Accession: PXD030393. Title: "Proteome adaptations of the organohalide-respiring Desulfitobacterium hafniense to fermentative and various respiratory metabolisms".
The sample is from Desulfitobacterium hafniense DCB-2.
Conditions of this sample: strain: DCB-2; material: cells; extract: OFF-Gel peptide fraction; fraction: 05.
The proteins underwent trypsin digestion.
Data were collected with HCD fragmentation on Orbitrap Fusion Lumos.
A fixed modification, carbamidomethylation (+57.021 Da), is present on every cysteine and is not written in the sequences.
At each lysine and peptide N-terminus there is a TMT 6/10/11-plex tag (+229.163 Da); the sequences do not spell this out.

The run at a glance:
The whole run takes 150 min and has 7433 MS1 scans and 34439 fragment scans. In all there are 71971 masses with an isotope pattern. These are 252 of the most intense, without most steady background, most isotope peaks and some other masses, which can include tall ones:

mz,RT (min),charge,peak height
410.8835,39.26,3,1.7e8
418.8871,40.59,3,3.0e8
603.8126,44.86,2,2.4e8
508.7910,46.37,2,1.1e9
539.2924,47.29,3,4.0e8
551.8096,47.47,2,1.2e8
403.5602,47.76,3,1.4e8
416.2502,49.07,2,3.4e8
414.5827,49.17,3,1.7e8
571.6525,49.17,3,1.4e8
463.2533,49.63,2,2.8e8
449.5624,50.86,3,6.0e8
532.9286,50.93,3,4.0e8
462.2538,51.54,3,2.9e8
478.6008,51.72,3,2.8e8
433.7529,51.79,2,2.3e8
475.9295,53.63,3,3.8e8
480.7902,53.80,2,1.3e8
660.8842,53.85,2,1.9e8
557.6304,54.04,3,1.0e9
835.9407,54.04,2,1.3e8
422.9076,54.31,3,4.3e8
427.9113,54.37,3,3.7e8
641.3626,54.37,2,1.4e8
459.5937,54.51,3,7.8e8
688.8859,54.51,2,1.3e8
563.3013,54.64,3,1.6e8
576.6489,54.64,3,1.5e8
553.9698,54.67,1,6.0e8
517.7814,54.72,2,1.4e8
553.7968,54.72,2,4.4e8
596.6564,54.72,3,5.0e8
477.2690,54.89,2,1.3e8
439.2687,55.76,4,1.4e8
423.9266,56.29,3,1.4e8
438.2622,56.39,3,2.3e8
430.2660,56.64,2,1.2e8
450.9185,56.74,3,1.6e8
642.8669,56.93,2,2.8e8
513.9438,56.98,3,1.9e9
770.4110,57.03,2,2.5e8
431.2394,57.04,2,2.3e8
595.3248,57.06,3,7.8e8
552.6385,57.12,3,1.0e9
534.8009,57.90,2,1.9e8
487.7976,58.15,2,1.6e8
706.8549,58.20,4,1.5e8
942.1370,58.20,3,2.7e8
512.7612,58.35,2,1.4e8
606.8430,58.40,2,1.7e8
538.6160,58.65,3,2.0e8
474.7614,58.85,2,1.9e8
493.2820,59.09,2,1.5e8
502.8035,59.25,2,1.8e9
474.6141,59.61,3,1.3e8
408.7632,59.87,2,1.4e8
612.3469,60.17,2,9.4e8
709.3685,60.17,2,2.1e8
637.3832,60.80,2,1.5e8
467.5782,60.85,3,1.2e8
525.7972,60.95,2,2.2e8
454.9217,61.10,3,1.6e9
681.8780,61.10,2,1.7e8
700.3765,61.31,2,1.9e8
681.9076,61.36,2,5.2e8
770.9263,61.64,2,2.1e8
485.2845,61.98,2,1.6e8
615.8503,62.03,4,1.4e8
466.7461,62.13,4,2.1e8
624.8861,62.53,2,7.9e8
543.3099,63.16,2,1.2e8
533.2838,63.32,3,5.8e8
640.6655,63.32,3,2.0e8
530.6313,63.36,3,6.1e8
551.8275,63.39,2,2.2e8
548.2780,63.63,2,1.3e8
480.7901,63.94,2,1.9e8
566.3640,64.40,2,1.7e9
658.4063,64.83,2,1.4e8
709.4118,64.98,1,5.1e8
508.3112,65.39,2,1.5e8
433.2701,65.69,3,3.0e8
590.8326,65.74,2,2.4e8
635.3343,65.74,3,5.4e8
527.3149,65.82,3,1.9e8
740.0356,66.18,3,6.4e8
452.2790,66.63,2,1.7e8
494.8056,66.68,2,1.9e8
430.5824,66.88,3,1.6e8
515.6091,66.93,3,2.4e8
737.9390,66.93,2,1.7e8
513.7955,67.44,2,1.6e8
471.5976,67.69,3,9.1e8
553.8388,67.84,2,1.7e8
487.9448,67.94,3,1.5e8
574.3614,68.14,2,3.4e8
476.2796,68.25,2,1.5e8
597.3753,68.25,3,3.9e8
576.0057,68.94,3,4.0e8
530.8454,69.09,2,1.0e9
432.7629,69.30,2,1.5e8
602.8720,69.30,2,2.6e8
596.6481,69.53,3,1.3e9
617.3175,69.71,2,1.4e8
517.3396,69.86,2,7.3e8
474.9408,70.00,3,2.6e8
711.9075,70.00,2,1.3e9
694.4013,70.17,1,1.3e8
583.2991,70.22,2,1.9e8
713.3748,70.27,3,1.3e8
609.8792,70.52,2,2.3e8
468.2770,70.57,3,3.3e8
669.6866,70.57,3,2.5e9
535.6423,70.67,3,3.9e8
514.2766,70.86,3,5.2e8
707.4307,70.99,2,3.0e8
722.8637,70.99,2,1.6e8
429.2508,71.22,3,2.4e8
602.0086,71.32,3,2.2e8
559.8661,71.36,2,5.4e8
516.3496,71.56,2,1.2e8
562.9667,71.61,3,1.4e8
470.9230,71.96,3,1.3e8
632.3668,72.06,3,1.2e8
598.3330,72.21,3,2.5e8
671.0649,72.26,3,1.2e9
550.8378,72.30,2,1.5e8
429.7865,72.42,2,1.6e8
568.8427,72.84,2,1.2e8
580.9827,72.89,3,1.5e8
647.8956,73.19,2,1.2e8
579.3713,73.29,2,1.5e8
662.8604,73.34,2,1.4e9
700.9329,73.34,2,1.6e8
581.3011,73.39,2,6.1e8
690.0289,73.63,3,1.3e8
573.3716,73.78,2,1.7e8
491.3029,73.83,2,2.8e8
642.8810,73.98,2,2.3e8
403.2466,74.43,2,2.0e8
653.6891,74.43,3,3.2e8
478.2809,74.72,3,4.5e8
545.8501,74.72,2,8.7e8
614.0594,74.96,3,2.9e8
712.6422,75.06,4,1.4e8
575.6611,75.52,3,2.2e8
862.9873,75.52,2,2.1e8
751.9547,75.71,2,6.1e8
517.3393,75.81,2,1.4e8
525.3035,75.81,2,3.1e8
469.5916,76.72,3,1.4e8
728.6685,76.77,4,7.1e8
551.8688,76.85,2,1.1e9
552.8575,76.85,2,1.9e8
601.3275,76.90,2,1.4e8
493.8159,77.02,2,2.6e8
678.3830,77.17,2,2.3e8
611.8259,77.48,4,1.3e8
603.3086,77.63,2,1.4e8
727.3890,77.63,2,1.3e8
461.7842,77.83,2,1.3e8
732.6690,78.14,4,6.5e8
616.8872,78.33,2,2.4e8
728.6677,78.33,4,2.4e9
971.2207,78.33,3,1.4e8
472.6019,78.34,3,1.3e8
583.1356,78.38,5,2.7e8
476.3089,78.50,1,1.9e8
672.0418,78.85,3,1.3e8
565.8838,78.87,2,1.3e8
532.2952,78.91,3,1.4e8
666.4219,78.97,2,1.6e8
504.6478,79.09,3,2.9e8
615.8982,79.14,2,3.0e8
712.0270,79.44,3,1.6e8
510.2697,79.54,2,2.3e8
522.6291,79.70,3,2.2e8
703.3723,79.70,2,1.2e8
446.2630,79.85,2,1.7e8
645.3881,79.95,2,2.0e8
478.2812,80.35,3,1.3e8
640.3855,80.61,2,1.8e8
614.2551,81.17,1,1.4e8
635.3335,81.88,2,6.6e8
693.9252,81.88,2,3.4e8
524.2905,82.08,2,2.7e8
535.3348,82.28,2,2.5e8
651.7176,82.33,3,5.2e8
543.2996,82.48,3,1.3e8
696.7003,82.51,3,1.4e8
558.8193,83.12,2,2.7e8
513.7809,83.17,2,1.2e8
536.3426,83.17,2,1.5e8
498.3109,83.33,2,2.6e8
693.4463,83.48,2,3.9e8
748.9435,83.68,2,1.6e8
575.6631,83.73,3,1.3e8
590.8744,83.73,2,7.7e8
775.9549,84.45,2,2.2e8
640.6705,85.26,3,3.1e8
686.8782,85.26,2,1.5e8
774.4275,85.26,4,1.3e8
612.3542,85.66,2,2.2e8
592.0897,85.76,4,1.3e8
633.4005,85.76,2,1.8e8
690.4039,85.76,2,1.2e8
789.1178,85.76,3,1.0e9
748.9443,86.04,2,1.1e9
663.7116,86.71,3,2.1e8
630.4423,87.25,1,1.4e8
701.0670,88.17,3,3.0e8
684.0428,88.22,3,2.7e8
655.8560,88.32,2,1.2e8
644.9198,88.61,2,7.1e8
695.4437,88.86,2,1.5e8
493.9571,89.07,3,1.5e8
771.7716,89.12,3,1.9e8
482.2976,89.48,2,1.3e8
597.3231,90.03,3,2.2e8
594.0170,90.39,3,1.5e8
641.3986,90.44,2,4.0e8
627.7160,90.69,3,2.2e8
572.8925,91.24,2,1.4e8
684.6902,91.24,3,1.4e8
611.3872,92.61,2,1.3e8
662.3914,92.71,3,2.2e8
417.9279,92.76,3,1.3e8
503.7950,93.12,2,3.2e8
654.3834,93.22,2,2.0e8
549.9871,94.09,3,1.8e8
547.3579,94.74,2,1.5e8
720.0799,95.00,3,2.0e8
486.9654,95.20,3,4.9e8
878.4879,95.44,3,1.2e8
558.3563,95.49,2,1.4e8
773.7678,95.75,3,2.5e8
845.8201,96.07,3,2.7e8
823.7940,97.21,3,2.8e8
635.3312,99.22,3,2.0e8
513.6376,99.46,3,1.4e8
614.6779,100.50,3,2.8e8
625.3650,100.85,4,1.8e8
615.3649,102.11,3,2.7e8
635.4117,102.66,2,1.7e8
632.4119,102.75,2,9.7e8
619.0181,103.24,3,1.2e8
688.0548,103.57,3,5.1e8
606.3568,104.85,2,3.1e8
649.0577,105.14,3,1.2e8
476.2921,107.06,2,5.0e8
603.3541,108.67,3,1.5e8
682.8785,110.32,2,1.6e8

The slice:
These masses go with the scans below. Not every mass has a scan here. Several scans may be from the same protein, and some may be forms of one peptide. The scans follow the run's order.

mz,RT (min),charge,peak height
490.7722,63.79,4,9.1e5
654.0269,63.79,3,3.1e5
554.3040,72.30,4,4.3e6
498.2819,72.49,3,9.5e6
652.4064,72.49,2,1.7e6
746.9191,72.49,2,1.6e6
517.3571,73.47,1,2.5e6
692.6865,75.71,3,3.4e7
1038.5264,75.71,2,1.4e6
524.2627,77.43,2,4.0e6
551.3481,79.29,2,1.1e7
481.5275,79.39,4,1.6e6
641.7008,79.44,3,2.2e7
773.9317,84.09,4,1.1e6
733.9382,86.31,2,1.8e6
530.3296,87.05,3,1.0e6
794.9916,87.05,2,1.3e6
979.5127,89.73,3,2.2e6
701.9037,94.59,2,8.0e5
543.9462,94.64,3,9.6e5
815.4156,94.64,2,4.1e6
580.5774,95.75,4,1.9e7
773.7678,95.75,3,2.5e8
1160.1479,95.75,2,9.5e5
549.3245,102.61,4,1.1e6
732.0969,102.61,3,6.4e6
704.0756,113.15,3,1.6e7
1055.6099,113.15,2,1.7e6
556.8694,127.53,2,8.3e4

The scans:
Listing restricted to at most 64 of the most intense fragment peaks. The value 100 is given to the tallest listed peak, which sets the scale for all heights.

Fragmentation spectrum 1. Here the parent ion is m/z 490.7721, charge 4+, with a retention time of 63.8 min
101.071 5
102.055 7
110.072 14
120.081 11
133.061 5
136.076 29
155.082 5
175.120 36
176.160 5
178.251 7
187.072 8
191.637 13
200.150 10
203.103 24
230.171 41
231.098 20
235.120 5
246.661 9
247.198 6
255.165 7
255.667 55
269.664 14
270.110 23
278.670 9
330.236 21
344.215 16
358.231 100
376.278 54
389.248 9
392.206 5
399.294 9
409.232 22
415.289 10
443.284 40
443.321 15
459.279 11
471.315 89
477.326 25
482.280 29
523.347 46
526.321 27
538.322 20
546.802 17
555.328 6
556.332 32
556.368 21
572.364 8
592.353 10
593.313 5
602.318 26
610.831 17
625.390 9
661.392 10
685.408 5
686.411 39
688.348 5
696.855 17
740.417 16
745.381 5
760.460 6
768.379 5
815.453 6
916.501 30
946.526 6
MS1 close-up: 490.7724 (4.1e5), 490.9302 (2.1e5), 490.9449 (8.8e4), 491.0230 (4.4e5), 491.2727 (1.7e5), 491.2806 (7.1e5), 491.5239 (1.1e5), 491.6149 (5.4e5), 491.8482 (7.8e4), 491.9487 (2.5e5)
Proposed peptide: QLPGDQEGEVLRPHR, probability 99%
Peak labels:
101.07 immonium Q
102.06 immonium E
110.07 immonium H
175.12 y1
230.17 cleaved tag
270.11 int PGD
330.24 a1
358.23 b1
389.25 y6²⁺
392.21 y3-NH3
409.23 y3
443.32 a2
471.32 b2
482.28 y8²⁺
546.80 y9²⁺
602.32 y10-NH3²⁺
610.83 y10²⁺
625.39 b4
661.39 y5-NH3
688.35 y12-NH3²⁺
696.86 y12²⁺
740.42 b5
745.38 y13²⁺
760.46 y6-NH3
946.53 y8-NH3

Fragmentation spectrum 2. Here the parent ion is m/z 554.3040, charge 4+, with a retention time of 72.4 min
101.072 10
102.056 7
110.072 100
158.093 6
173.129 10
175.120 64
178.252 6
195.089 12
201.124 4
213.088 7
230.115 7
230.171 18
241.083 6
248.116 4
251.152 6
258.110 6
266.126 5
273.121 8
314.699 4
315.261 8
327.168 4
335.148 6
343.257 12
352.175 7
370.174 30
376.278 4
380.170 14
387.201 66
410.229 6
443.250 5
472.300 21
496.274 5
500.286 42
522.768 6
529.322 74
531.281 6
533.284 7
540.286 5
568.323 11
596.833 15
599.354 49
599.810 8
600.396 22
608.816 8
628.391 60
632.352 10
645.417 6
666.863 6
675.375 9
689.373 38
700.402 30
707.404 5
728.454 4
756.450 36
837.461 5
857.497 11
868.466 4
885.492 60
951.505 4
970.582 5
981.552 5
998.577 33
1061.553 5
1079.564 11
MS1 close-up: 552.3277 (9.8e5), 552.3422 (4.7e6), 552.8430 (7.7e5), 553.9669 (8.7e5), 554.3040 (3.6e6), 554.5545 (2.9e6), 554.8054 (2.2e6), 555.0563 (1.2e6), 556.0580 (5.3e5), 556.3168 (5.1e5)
Proposed peptide: IEGVQELHGANHTVIPDR, probability 99%
Peak labels:
101.07 immonium Q
102.06 immonium E
110.07 immonium H
158.09 y1-NH3
173.13 int TV-CO
175.12 y1
195.09 int HG
201.12 int TV
213.09 int PD
230.12 int QE-CO
230.17 cleaved tag
251.15 int LH
258.11 int QE
266.13 int HGA
273.12 y2-NH3
315.26 a1
343.26 b1
370.17 y3-NH3
380.17 int HGAN
387.20 y3
410.23 y7-H2O²⁺
472.30 b2
500.29 y4
529.32 b3
531.28 y10-H2O²⁺
540.29 y10²⁺
568.32 b8²⁺
596.83 b9²⁺
599.35 y5
599.81 y11-H2O²⁺
600.40 a4
608.82 y11²⁺
628.39 b4
632.35 b10²⁺
689.37 b11²⁺
700.40 y6
728.45 a5
756.45 b5
837.46 y7
857.50 a6
868.47 b6-NH3
885.49 b6
951.51 y8
970.58 a7
981.55 b7-NH3
998.58 b7
1061.55 y10-H2O
1079.56 y10

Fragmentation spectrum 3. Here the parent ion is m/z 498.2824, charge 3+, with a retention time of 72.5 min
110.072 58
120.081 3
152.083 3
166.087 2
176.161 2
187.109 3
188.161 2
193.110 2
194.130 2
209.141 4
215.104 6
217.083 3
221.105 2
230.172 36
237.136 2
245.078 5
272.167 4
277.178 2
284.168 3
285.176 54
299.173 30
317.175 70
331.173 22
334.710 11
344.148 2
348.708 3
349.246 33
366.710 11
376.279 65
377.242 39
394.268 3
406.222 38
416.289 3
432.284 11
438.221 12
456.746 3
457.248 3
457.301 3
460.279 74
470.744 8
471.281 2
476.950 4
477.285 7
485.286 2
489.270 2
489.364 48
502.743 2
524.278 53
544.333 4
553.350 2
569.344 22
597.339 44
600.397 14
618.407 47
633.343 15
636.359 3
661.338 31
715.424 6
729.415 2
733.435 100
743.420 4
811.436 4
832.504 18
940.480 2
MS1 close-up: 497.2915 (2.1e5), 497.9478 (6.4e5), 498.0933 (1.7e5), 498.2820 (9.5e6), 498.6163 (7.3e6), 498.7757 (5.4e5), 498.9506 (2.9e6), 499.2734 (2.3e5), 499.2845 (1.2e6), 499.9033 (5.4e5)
Proposed peptide: FM[Oxidation]HVDELK, probability 99%
Peak labels:
110.07 immonium H
120.08 immonium F
187.11 int VD-CO
209.14 int HV-CO
215.10 int VD
217.08 int DE-CO
230.17 cleaved tag
237.14 int HV
245.08 int DE
331.17 b3²⁺
344.15 int VDE
349.25 a1
376.28 y1
377.24 b1
438.22 b5²⁺
460.28 b2-CH4SO
476.95 precursor-CH4SO³⁺
485.29 y6²⁺
489.36 y2
502.74 b6²⁺
524.28 b2
597.34 b3-CH4SO
600.40 y3-H2O
618.41 y3
633.34 a3
661.34 b3
715.42 y4-H2O
733.44 y4
811.44 b5-CH4SO
832.50 y5
940.48 b6-CH4SO

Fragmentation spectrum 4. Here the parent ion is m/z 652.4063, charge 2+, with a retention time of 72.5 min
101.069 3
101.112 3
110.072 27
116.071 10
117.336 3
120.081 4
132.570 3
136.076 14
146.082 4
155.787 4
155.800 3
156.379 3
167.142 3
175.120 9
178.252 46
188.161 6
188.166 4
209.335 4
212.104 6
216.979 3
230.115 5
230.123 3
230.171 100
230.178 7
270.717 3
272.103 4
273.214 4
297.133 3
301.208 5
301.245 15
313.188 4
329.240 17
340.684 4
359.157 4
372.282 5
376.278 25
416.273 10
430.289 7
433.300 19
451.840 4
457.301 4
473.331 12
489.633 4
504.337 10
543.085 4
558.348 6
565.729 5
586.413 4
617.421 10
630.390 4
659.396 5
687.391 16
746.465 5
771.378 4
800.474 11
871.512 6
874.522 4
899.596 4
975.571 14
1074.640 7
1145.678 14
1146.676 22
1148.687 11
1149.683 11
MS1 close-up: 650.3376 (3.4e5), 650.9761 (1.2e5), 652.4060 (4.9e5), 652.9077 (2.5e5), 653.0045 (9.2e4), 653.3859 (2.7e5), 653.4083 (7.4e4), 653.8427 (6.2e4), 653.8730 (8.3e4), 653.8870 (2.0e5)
Proposed peptide: VTQELAGK, probability 99%
Peak labels:
230.17 cleaved tag
301.25 a1
329.24 b1
359.16 int TQE
376.28 y1
416.27 y2-NH3
430.29 b2
433.30 y2
504.34 y3
558.35 b3
617.42 y4
659.40 a4
687.39 b4
746.47 y5
800.47 b5
871.51 b6
874.52 y6
975.57 y7

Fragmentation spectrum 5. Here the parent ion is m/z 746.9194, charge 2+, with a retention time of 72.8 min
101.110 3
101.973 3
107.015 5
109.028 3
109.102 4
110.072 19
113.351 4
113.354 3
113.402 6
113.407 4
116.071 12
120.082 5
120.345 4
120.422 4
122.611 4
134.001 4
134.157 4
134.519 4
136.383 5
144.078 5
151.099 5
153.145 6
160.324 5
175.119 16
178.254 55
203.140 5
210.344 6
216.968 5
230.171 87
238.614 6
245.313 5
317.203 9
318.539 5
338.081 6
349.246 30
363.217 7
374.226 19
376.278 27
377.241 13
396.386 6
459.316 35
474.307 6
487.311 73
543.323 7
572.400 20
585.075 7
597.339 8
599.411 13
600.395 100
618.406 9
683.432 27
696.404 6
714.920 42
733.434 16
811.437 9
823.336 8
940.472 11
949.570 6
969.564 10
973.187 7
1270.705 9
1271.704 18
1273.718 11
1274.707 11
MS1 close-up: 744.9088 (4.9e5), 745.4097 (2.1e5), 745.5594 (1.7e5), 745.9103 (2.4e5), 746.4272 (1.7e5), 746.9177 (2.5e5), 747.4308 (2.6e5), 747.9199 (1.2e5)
Same neutral mass as scan 3, at another charge and at about the same time. Shared peaks include scan 3's b1, y1, y3 and y4.
Proposed peptide: FM[Oxidation]HVDELK, probability 98%
Peak labels:
110.07 immonium H
120.08 immonium F
230.17 cleaved tag
349.25 a1
376.28 y1
377.24 b1
597.34 b3-CH4SO
600.40 y3-H2O
618.41 y3
696.40 b4-CH4SO
714.92 precursor-CH4SO²⁺
733.43 y4
811.44 b5-CH4SO
940.47 b6-CH4SO
969.56 y6

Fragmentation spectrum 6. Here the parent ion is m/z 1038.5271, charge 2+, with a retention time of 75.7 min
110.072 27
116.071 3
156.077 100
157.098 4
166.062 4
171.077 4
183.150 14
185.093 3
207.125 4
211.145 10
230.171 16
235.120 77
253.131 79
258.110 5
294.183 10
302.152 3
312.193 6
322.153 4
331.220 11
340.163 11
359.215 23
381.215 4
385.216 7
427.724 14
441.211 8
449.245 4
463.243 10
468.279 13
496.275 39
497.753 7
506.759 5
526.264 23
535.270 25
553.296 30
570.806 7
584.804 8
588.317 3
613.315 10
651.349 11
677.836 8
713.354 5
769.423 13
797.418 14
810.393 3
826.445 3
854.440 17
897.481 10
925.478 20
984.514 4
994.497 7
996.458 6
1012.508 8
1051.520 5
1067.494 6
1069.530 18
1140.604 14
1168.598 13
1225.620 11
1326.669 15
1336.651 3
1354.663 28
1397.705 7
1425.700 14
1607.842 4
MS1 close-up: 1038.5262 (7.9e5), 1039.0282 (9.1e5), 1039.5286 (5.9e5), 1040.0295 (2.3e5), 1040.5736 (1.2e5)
Proposed peptide: EHGPFGASGVGEAPLTSPH, probability 99%
Peak labels:
110.07 immonium H
156.08 y1
157.10 int GV
183.15 int PL-CO
185.09 int SP
211.15 int PL
230.17 cleaved tag
235.12 y2-H2O
253.13 y2
258.11 int GEA
294.18 int PLT-H2O
302.15 int GPF
312.19 int PLT
322.15 y3-H2O
331.22 a1
340.16 y3
359.22 b1
441.21 y4
468.28 a2
496.28 b2
526.26 b9-H2O²⁺
535.27 b9²⁺
553.30 b3
584.80 b10²⁺
613.32 b11²⁺
651.35 y6
677.84 b12²⁺
713.35 b13²⁺
769.42 a5
797.42 b5
826.45 a6
854.44 b6
897.48 a7
925.48 b7
984.51 a8
994.50 b8-H2O
1012.51 b8
1051.52 b9-H2O
1069.53 b9
1140.60 a10
1168.60 b10
1225.62 b11
1326.67 a12
1336.65 b12-H2O
1354.66 b12
1397.71 a13
1425.70 b13

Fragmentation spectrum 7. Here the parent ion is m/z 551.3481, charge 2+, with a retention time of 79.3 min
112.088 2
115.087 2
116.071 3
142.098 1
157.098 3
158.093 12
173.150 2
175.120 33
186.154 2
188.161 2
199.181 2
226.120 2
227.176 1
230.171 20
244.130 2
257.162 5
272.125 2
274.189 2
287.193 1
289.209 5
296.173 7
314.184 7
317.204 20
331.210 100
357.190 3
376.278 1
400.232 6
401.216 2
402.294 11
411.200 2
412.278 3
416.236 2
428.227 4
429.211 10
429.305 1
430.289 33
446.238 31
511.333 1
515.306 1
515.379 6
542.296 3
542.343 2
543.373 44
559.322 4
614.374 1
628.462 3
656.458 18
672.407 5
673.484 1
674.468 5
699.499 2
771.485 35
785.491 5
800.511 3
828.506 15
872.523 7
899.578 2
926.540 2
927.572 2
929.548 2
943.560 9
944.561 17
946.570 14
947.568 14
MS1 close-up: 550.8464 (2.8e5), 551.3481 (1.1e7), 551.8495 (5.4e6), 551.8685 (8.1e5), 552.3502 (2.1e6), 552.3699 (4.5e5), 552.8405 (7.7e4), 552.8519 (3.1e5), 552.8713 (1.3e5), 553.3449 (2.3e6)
Proposed peptide: SIIIN[Deamidated]GVR, probability 99%
Peak labels:
112.09 immonium R-NH3
157.10 int GV
158.09 y1-NH3
175.12 y1
199.18 int II-CO
227.18 int II
230.17 cleaved tag
257.16 y2-NH3
272.13 int N[Deamidated]GV
274.19 y2
289.21 a1
314.18 y3-NH3
317.20 b1
331.21 y3
402.29 a2
412.28 b2-H2O
428.23 y4-H2O
429.21 y4-NH3
430.29 b2
446.24 y4
515.38 a3
542.30 y5-NH3
542.34 precursor-H2O²⁺
543.37 b3
559.32 y5
628.46 a4
656.46 b4
672.41 y6
771.49 b5
785.49 y7
800.51 a6
828.51 b6
899.58 a7
927.57 b7

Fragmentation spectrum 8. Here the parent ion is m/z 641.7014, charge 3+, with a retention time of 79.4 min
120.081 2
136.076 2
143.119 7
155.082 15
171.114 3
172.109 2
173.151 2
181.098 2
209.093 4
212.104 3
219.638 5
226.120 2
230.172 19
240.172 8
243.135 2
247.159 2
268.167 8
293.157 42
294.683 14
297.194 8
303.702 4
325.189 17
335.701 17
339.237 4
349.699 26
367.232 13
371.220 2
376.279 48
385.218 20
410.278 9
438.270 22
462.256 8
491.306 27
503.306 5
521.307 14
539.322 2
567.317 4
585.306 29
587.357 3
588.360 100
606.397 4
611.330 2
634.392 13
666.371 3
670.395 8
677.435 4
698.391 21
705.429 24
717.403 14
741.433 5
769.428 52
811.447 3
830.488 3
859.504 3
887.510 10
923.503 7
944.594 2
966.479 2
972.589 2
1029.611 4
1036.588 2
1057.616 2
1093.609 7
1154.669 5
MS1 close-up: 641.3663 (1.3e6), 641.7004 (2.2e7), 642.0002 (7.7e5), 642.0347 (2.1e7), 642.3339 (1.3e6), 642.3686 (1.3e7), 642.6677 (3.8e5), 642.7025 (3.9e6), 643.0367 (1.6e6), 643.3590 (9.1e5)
Proposed peptide: HAM[Oxidation]IAPGLGLEPDK, probability 99%
Peak labels:
143.12 int GL-CO
155.08 int PG
171.11 int GL
219.64 b2²⁺
226.12 int APG
230.17 cleaved tag
243.14 int LE
268.17 int PGL
293.16 b3²⁺
294.68 y3²⁺
325.19 int PGLG
339.24 a1
349.70 b4²⁺
367.23 b1
376.28 y1
385.22 b5²⁺
410.28 a2
438.27 b2
462.26 b7²⁺
491.31 y2
521.31 b3-CH4SO
567.32 int PGLGLE
585.31 b3
588.36 y3
634.39 b4-CH4SO
670.40 a4
698.39 b4
705.43 b5-CH4SO
717.40 y4
741.43 a5
769.43 b5
830.49 y5
859.50 b7-CH4SO
887.51 y6
923.50 b7
972.59 b8-CH4SO
1029.61 b9-CH4SO
1036.59 b8
1057.62 y8
1093.61 b9
1154.67 y9

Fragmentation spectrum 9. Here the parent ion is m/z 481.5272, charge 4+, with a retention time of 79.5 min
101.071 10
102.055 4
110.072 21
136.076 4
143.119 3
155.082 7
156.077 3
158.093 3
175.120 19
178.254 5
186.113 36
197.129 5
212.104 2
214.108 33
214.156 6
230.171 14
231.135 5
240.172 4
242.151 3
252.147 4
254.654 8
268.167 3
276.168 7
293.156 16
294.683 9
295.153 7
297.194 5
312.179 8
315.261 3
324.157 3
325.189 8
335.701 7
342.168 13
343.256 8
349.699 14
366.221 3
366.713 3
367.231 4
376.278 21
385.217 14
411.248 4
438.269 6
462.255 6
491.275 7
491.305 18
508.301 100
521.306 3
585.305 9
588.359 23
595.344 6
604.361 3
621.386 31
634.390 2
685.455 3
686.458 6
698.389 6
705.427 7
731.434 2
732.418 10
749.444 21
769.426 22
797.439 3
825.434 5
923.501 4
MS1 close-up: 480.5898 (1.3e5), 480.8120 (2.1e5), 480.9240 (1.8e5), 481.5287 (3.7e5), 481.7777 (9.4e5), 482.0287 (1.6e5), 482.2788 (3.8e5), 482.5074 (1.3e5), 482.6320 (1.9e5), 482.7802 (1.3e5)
Same neutral mass as scan 8, in a different charge state and at about the same time. Shared peaks include that scan's b5, b5²⁺, b7, b7²⁺, y1, y2, y3 and y3²⁺.
Proposed peptide: HAM[Oxidation]IAPGLGLEPDK, probability 99%
Peak labels:
102.06 immonium E
110.07 immonium H
230.17 cleaved tag
268.17 int PGL
293.16 b3²⁺
294.68 y3²⁺
325.19 int PGLG
349.70 b4²⁺
367.23 b1
376.28 y1
385.22 b5²⁺
438.27 b2
462.26 b7²⁺
491.31 y2
521.31 b3-CH4SO
585.31 b3
588.36 y3
634.39 b4-CH4SO
698.39 b4
705.43 b5-CH4SO
769.43 b5
923.50 b7

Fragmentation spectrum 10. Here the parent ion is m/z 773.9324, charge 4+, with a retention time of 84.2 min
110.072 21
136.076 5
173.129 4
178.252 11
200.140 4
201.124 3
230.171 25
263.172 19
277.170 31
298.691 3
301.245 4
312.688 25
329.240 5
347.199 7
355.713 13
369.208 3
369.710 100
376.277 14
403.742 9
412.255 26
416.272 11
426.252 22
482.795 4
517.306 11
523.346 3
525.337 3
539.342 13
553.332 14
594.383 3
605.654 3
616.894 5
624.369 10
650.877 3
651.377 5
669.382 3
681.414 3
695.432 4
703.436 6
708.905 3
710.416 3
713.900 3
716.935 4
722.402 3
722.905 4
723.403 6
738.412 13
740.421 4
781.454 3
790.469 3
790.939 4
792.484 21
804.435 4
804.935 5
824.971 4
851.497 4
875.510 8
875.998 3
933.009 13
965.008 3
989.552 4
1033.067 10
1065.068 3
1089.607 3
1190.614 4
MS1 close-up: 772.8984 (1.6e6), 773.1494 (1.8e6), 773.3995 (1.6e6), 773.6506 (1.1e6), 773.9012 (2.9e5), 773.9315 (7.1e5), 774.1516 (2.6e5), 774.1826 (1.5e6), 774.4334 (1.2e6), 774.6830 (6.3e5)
Proposed peptide: VSHANILSIDTSEAEKM[Oxidation]PGVYK, probability 99%
Peak labels:
110.07 immonium H
136.08 immonium Y
173.13 int LS-CO
201.12 int LS
230.17 cleaved tag
277.17 b3²⁺
301.25 a1
312.69 b4²⁺
329.24 b1
369.71 b5²⁺
376.28 y1
412.26 int ANIL
416.27 b2
426.25 b6²⁺
482.80 b7²⁺
517.31 b8-H2O²⁺
525.34 a3
539.34 y2
553.33 b3
624.37 b4
695.43 y4
710.42 a5
738.41 b5
740.42 y9-NH3²⁺
792.48 y5
804.94 y10-NH3²⁺
851.50 b6
933.01 y13-CH4SO²⁺
965.01 y13²⁺
1033.07 y15-CH4SO²⁺
1065.07 y15²⁺

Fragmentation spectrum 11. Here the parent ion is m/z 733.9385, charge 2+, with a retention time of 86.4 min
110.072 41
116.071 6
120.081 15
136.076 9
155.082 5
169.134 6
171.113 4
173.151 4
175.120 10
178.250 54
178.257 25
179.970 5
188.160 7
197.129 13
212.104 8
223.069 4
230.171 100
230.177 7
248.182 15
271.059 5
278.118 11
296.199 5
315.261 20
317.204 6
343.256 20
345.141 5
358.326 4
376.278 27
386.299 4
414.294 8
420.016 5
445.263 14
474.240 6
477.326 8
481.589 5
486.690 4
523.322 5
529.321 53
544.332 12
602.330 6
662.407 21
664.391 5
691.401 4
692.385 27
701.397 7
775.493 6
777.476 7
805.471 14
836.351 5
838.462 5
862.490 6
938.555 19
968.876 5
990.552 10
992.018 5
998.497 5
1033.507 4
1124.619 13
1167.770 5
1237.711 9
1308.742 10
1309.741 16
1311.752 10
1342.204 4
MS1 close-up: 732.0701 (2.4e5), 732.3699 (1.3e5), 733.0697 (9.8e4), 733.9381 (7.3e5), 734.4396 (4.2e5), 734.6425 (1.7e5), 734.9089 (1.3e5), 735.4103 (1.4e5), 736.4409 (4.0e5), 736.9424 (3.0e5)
Proposed peptide: LADYIGQTK, probability 99%
Peak labels:
136.08 immonium Y
230.17 cleaved tag
315.26 a1
343.26 b1
376.28 y1
386.30 a2
414.29 b2
477.33 y2
529.32 b3
662.41 y4
664.39 a4
692.39 b4
775.49 y5
777.48 a5
805.47 b5
862.49 b6
938.56 y6
990.55 b7
1124.62 y8

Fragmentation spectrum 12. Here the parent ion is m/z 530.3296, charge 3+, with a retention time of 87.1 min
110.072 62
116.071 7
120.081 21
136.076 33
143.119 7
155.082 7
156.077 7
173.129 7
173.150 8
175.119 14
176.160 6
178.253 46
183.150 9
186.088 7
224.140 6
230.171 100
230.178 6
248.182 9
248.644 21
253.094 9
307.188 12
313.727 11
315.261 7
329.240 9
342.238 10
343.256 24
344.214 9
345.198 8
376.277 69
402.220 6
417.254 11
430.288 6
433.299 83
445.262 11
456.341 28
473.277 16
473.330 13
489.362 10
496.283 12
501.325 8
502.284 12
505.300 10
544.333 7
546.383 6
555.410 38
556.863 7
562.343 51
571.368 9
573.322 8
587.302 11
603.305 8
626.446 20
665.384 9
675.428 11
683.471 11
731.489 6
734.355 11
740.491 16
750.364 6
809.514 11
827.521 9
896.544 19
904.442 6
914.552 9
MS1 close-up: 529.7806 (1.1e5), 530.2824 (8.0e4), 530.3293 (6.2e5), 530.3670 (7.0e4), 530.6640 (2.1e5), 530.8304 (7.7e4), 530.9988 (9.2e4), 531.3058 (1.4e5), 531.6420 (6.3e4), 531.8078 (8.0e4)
Proposed peptide: IIVAGGSSLEGK, probability 99%
Peak labels:
186.09 int AGG
230.17 cleaved tag
315.26 a1
343.26 b1
376.28 y1
433.30 y2
456.34 b2
544.33 y3-H2O
555.41 b3
562.34 y3
626.45 b4
675.43 y4
683.47 b5
740.49 b6
809.51 b7-H2O
827.52 b7
896.54 b8-H2O
914.55 b8

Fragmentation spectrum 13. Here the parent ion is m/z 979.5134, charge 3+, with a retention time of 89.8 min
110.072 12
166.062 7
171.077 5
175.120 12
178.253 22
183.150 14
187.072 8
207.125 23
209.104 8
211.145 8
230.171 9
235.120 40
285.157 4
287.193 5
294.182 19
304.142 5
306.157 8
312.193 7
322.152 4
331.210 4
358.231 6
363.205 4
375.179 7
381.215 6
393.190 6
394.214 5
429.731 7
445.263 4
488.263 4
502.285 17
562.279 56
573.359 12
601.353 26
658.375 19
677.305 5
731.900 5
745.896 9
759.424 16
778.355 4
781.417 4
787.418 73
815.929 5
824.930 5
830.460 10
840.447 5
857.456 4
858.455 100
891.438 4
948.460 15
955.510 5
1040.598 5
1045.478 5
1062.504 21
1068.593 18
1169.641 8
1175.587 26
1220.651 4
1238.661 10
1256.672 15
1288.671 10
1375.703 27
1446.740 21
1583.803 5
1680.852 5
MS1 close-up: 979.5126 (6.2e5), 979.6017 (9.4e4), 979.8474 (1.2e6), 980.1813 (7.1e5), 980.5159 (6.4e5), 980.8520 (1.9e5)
Proposed peptide: GASGVGEAPLTSPHASIINGITDACGVR, probability 99%
Peak labels:
110.07 immonium H
175.12 y1
183.15 int PL-CO
187.07 int GE
207.13 int PH-CO
209.10 int HA
211.15 int PL
230.17 cleaved tag
235.12 int PH
285.16 int ING
287.19 b1
294.18 int PLT-H2O
304.14 int SPH-H2O
306.16 int PHA
312.19 int PLT
322.15 int SPH
331.21 y3
358.23 b2
393.19 int SPHA
445.26 b3
502.29 b4
562.28 y5
573.36 a5
601.35 b5
658.38 b6
677.31 y6
745.90 b14²⁺
759.42 a7
778.36 y7
781.42 b15²⁺
787.42 b7
815.93 b16-H2O²⁺
824.93 b16²⁺
830.46 a8
840.45 b8-H2O
858.46 b8
891.44 y8
948.46 y9
955.51 b9
1040.60 a10
1045.48 y10-NH3
1062.50 y10
1068.59 b10
1169.64 b11
1175.59 y11
1238.66 b12-H2O
1256.67 b12
1288.67 y12
1375.70 y13
1446.74 y14
1583.80 y15
1680.85 y16

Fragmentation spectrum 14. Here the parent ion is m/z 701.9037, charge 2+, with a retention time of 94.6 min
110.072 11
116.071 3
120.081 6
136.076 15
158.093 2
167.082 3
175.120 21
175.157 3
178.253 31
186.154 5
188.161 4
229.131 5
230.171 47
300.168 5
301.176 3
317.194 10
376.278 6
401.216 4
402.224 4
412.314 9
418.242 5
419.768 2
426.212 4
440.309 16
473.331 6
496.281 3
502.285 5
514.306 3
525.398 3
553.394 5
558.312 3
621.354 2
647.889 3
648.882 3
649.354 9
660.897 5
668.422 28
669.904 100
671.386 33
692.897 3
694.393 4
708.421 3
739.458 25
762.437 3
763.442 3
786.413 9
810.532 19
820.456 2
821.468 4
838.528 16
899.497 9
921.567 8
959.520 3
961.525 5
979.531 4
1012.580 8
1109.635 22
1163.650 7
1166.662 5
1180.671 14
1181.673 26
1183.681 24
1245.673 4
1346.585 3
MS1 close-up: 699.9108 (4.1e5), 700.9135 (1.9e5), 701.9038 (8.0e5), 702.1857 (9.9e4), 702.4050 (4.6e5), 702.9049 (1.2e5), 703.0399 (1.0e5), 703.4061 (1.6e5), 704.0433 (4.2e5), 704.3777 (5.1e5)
Proposed peptide: PLIDAVM[Oxidation]TAAR, probability 99%
Peak labels:
158.09 y1-NH3
175.12 y1
229.13 y2-NH3
230.17 cleaved tag
300.17 y3-NH3
317.19 y3
401.22 y4-NH3
412.31 a2
418.24 y4
440.31 b2
525.40 a3
553.39 b3
668.42 b4
669.90 precursor-CH4SO²⁺
671.39 y7-CH4SO
692.90 precursor-H2O²⁺
739.46 b5
786.41 y8-CH4SO
810.53 a6
838.53 b6
899.50 y9-CH4SO
921.57 b7-CH4SO
1012.58 y10-CH4SO

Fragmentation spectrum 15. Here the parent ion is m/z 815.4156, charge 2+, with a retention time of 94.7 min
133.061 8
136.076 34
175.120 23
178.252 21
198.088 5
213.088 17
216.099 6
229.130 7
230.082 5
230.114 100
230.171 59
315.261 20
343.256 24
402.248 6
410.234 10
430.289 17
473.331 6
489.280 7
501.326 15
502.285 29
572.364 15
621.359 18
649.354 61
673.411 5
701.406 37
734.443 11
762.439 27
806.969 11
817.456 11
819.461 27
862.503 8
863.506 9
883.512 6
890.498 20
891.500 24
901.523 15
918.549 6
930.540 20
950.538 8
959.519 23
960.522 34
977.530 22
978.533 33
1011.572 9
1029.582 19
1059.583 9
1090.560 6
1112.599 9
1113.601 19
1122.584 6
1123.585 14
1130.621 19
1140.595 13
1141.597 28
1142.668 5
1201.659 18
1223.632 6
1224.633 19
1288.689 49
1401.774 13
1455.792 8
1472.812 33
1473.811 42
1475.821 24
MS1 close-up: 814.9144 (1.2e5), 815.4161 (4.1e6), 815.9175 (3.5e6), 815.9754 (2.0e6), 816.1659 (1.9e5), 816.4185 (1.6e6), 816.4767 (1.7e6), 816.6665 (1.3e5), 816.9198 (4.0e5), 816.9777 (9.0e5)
Proposed peptide: GSQFIGASYM[Oxidation]IPN, probability 99%
Peak labels:
133.06 y1
136.08 immonium Y
198.09 int GAS-H2O
213.09 y2-NH3
216.10 int GAS
230.11 y2
230.17 cleaved tag
502.29 b3
621.36 a4
649.35 b4
734.44 a5
762.44 b5
819.46 b6
862.50 a7
890.50 b7
959.52 b8-H2O
977.53 b8
1112.60 a9
1122.58 b9-H2O
1140.60 b9
1223.63 b10-CH4SO

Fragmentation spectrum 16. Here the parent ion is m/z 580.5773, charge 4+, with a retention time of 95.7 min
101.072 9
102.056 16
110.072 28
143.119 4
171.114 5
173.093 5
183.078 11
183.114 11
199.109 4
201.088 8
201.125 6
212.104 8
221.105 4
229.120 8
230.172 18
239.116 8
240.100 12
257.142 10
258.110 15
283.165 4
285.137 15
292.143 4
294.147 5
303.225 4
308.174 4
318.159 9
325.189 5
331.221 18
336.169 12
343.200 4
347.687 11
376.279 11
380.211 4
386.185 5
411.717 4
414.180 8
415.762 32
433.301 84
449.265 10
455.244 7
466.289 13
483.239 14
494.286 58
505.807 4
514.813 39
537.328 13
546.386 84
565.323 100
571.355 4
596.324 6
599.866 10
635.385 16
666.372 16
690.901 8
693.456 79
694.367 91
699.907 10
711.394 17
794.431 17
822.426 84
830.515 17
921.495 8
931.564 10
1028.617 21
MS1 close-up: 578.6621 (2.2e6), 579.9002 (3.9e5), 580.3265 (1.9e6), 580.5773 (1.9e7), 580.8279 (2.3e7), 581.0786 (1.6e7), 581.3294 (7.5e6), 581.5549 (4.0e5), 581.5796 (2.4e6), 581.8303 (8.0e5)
Proposed peptide: TYAEQVEAGLPTHFIGK, probability 99%
Peak labels:
101.07 immonium Q
102.06 immonium E
110.07 immonium H
143.12 int GL-CO
171.11 int GL
173.09 int AE-CO
183.08 int AE-H2O
199.11 int PT
201.09 int AE
201.13 int VE-CO
221.11 int TH-H2O
229.12 int VE
230.17 cleaved tag
239.12 int TH
240.10 int EQ-H2O
257.14 int HF-CO
258.11 int EQ
285.14 int HF
303.23 a1
318.16 int PTH-H2O
331.22 b1
336.17 int PTH
376.28 y1
386.19 int THF
415.76 y5²⁺
433.30 y2
455.24 int HFIG
466.29 y6²⁺
483.24 int PTHF
494.29 b2
505.81 y7-H2O²⁺
514.81 y7²⁺
537.33 a3
546.39 y3
565.32 b3
571.36 y8²⁺
596.32 int PTHFI
599.87 y9²⁺
635.39 y10²⁺
666.37 a4
690.90 y11-H2O²⁺
693.46 y4
694.37 b4
699.91 y11²⁺
794.43 a5
822.43 b5
830.52 y5
921.50 b6
931.56 y6
1028.62 y7

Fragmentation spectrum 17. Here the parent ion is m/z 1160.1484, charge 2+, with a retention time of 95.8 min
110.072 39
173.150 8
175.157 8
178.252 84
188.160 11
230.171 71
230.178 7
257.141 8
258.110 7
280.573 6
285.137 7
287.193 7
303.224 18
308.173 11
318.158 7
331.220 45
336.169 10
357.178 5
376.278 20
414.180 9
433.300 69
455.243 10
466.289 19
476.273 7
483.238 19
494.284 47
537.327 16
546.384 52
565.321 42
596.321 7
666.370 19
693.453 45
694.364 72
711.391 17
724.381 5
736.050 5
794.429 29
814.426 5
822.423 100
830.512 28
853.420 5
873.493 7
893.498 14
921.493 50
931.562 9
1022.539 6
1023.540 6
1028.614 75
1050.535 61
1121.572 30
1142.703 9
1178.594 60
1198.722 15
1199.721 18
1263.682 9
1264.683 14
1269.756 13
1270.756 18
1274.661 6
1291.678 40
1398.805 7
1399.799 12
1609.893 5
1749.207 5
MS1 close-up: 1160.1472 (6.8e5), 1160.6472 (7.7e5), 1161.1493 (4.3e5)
The same neutral mass as scan 16, in a different charge state and at about the same time. Recurring here: that scan's b6, y1, y2, y3, y4, y5, y6 and y7.
Proposed peptide: TYAEQVEAGLPTHFIGK, probability 99%
Peak labels:
110.07 immonium H
230.17 cleaved tag
257.14 int HF-CO
258.11 int EQ
285.14 int HF
303.22 a1
318.16 int PTH-H2O
331.22 b1
336.17 int PTH
357.18 int EQV
376.28 y1
433.30 y2
455.24 int HFIG
466.29 a2
476.27 b2-H2O
483.24 int PTHF
494.28 b2
537.33 a3
546.38 y3
565.32 b3
596.32 int PTHFI
666.37 a4
693.45 y4
694.36 b4
794.43 a5
822.42 b5
830.51 y5
893.50 a6
921.49 b6
931.56 y6
1022.54 a7
1023.54 a7+i
1028.61 y7
1050.54 b7
1121.57 b8
1178.59 b9
1198.72 y9
1199.72 y9+i
1263.68 a10
1264.68 a10+i
1269.76 y10
1270.76 y10+i
1274.66 b10-NH3
1291.68 b10
1398.81 y11
1399.80 y11+i

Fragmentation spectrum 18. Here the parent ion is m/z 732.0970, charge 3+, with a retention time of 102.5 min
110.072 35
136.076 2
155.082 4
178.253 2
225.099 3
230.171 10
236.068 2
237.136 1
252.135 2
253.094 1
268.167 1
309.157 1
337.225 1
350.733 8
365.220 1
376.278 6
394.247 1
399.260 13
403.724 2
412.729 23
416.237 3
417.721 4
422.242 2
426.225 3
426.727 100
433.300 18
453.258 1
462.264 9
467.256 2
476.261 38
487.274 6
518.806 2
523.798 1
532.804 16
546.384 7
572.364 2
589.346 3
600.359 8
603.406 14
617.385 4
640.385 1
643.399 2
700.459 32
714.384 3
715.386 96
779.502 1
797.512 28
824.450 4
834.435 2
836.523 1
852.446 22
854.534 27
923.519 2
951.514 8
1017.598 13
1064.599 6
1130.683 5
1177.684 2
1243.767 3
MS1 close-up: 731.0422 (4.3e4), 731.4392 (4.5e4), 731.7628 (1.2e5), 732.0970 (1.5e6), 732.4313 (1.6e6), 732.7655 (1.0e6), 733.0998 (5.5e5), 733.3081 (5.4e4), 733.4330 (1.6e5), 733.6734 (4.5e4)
Proposed peptide: GEALDHVLLYGPPGLGK, probability 99%
Peak labels:
110.07 immonium H
136.08 immonium Y
155.08 int GP
225.10 int DH-CO
230.17 cleaved tag
237.14 int HV
252.14 int GPP
253.09 int DH
268.17 int PGL
309.16 int GPPG
350.73 y5²⁺
365.22 int PPGL
376.28 y1
399.26 y6²⁺
416.24 b2
417.72 b6-H2O²⁺
422.24 int PPGLG
426.73 b6²⁺
433.30 y2
467.26 b7-H2O²⁺
476.26 b7²⁺
487.27 b3
523.80 b8-H2O²⁺
532.80 b8²⁺
546.38 y3
572.36 a4
589.35 b9²⁺
600.36 b4
603.41 y4
700.46 y5
715.39 b5
797.51 y6
824.45 a6
834.44 b6-H2O
852.45 b6
854.53 y7
923.52 a7
951.51 b7
1017.60 y8
1064.60 b8
1130.68 y9
1177.68 b9
1243.77 y10

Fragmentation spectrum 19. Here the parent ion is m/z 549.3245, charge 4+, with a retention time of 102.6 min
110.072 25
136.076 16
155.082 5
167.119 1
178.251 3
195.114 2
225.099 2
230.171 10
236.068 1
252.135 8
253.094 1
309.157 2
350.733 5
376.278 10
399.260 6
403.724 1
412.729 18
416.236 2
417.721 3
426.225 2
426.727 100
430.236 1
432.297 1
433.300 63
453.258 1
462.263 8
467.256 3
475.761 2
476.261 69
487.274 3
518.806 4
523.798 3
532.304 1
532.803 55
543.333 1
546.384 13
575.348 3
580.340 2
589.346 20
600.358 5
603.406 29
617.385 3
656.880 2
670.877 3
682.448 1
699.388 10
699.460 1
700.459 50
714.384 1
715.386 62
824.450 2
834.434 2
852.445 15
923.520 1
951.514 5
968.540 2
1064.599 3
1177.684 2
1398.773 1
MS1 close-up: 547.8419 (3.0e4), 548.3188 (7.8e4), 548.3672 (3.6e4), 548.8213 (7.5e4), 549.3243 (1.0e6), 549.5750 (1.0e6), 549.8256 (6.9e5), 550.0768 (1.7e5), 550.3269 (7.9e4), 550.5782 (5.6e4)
The same neutral mass as scan 18, in a different charge state and at about the same time. Recurring here: that scan's b9²⁺, y1, y2, y3, y4, y5, y5²⁺ and y6²⁺.
Proposed peptide: GEALDHVLLYGPPGLGK, probability 99%
Peak labels:
110.07 immonium H
136.08 immonium Y
155.08 int GP
167.12 int PP-CO
195.11 int PP
225.10 int DH-CO
230.17 cleaved tag
252.14 int GPP
253.09 int DH
309.16 int GPPG
350.73 y5²⁺
376.28 y1
399.26 y6²⁺
416.24 b2
417.72 b6-H2O²⁺
426.73 b6²⁺
433.30 y2
467.26 b7-H2O²⁺
476.26 b7²⁺
487.27 b3
523.80 b8-H2O²⁺
532.80 b8²⁺
546.38 y3
580.34 b9-H2O²⁺
589.35 b9²⁺
600.36 b4
603.41 y4
670.88 b10²⁺
699.39 b11²⁺
700.46 y5
715.39 b5
824.45 a6
834.43 b6-H2O
852.45 b6
923.52 a7
951.51 b7
1064.60 b8
1177.68 b9

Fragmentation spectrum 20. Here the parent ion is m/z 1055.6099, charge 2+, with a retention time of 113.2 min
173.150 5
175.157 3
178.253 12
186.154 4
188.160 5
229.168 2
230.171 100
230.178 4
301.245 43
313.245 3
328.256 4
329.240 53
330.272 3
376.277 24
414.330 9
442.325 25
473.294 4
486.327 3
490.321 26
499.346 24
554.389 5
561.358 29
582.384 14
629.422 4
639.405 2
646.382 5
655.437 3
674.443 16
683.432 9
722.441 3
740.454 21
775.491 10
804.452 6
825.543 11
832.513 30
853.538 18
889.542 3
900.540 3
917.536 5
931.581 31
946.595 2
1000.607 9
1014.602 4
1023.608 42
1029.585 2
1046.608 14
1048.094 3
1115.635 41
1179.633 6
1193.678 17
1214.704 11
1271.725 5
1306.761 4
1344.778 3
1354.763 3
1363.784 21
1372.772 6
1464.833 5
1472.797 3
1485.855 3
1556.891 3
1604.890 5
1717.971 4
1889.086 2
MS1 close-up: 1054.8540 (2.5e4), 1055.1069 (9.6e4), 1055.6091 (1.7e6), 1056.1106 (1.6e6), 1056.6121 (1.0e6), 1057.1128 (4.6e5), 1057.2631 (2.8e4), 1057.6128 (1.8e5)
Proposed peptide: VLGM[Oxidation]TGIFDVGTLANK, probability 99%
Peak labels:
230.17 cleaved tag
301.25 a1
329.24 b1
376.28 y1
414.33 a2
442.33 b2
473.29 y2-NH3
490.32 y2
499.35 b3
561.36 y3
582.38 b4-CH4SO
646.38 b4
674.44 y4
683.43 b5-CH4SO
740.45 b6-CH4SO
775.49 y5
804.45 b6
832.51 y6
853.54 b7-CH4SO
889.54 a7
917.54 b7
931.58 y7
1000.61 b8-CH4SO
1023.61 precursor-CH4SO²⁺
1029.59 y8-NH3
1046.61 y8
1115.64 b9-CH4SO
1179.63 b9
1193.68 y9
1214.70 b10-CH4SO
1271.73 b11-CH4SO
1306.76 y10
1363.78 y11
1372.77 b12-CH4SO
1464.83 y12
1485.86 b13-CH4SO
1556.89 b14-CH4SO
1604.89 y14-CH4SO
1717.97 y15-CH4SO

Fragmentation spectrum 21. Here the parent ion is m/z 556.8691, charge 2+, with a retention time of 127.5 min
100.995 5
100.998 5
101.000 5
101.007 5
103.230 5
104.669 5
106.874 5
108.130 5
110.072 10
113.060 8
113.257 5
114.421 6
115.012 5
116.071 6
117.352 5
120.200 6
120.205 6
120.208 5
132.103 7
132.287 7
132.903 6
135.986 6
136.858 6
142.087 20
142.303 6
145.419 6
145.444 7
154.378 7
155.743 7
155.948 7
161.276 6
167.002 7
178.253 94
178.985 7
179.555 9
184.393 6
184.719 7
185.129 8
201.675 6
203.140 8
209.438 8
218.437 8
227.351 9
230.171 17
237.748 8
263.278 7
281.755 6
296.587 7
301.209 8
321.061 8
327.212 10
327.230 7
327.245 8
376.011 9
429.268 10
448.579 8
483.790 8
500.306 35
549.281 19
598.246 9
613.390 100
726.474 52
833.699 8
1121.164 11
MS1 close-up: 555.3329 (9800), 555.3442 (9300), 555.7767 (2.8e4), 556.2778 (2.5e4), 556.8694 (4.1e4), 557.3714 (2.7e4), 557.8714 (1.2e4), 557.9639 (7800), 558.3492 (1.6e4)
Proposed peptide: AGAALILAAL, probability 99%
Peak labels:
132.10 y1
185.13 y2-H2O
203.14 y2
230.17 cleaved tag
301.21 b1
429.27 b3
500.31 b4
613.39 b5
726.47 b6

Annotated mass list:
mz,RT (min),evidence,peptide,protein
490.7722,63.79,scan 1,QLPGDQEGEVLRPHR,ruvB
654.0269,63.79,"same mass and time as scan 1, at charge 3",QLPGDQEGEVLRPHR,ruvB
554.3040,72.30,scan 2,IEGVQELHGANHTVIPDR,murA
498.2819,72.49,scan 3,FM[Oxidation]HVDELK,murA
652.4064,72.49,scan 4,VTQELAGK,ruvB
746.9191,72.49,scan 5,FM[Oxidation]HVDELK,murA
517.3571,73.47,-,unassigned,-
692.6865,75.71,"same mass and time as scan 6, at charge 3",EHGPFGASGVGEAPLTSPH,Aldehyde oxidase and xanthine dehydrogenase molybdopterin binding (B8G1B6)
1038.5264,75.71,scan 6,EHGPFGASGVGEAPLTSPH,Aldehyde oxidase and xanthine dehydrogenase molybdopterin binding (B8G1B6)
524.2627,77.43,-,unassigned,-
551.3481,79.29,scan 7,SIIIN[Deamidated]GVR,Aldehyde oxidase and xanthine dehydrogenase molybdopterin binding (B8G1B6)
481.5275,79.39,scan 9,HAM[Oxidation]IAPGLGLEPDK,Aldehyde oxidase and xanthine dehydrogenase molybdopterin binding (B8G1B6)
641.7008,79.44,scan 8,HAM[Oxidation]IAPGLGLEPDK,Aldehyde oxidase and xanthine dehydrogenase molybdopterin binding (B8G1B6)
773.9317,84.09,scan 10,VSHANILSIDTSEAEKM[Oxidation]PGVYK,Aldehyde oxidase and xanthine dehydrogenase molybdopterin binding (B8G1B6)
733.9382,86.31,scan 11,LADYIGQTK,ruvB
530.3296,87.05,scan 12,IIVAGGSSLEGK,murA
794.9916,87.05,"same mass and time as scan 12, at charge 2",IIVAGGSSLEGK,murA
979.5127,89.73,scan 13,GASGVGEAPLTSPHASIINGITDACGVR,Aldehyde oxidase and xanthine dehydrogenase molybdopterin binding (B8G1B6)
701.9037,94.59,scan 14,PLIDAVM[Oxidation]TAAR,Aldehyde oxidase and xanthine dehydrogenase molybdopterin binding (B8G1B6)
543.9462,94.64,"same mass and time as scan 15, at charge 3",GSQFIGASYM[Oxidation]IPN,Aldehyde oxidase and xanthine dehydrogenase molybdopterin binding (B8G1B6)
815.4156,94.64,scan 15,GSQFIGASYM[Oxidation]IPN,Aldehyde oxidase and xanthine dehydrogenase molybdopterin binding (B8G1B6)
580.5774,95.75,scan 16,TYAEQVEAGLPTHFIGK,Aldehyde oxidase and xanthine dehydrogenase molybdopterin binding (B8G1B6)
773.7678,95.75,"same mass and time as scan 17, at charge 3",TYAEQVEAGLPTHFIGK,Aldehyde oxidase and xanthine dehydrogenase molybdopterin binding (B8G1B6)
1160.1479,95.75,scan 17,TYAEQVEAGLPTHFIGK,Aldehyde oxidase and xanthine dehydrogenase molybdopterin binding (B8G1B6)
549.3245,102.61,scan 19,GEALDHVLLYGPPGLGK,ruvB
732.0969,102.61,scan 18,GEALDHVLLYGPPGLGK,ruvB
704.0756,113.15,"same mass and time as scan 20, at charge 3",VLGM[Oxidation]TGIFDVGTLANK,Aldehyde oxidase and xanthine dehydrogenase molybdopterin binding (B8G1B6)
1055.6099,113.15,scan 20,VLGM[Oxidation]TGIFDVGTLANK,Aldehyde oxidase and xanthine dehydrogenase molybdopterin binding (B8G1B6)
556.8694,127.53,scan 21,AGAALILAAL,murA

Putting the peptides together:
- Scans 1, 4, 11, 18 and 19: 4 peptides of Holliday junction branch migration complex subunit RuvB (ruvB, B8FQV5). These scans cover residues 10-33, 49-65 and 239-246 of its 348 residues.
- Scans 2, 3, 5, 12 and 21: 4 peptides of UDP-N-acetylglucosamine 1-carboxyvinyltransferase (murA, B8FZ31). These scans cover residues 4-15, 215-232, 331-338 and 371-380 of its 416 residues.
- Scans 6, 7, 8, 9, 10, 13, 14, 15, 16, 17 and 20: 9 peptides of Aldehyde oxidase and xanthine dehydrogenase molybdopterin binding (Dhaf_3146, B8G1B6). These scans cover residues 5-12, 144-154, 217-238, 397-410, 503-515, 728-744, 787-802 and 859-891 of its 910 residues.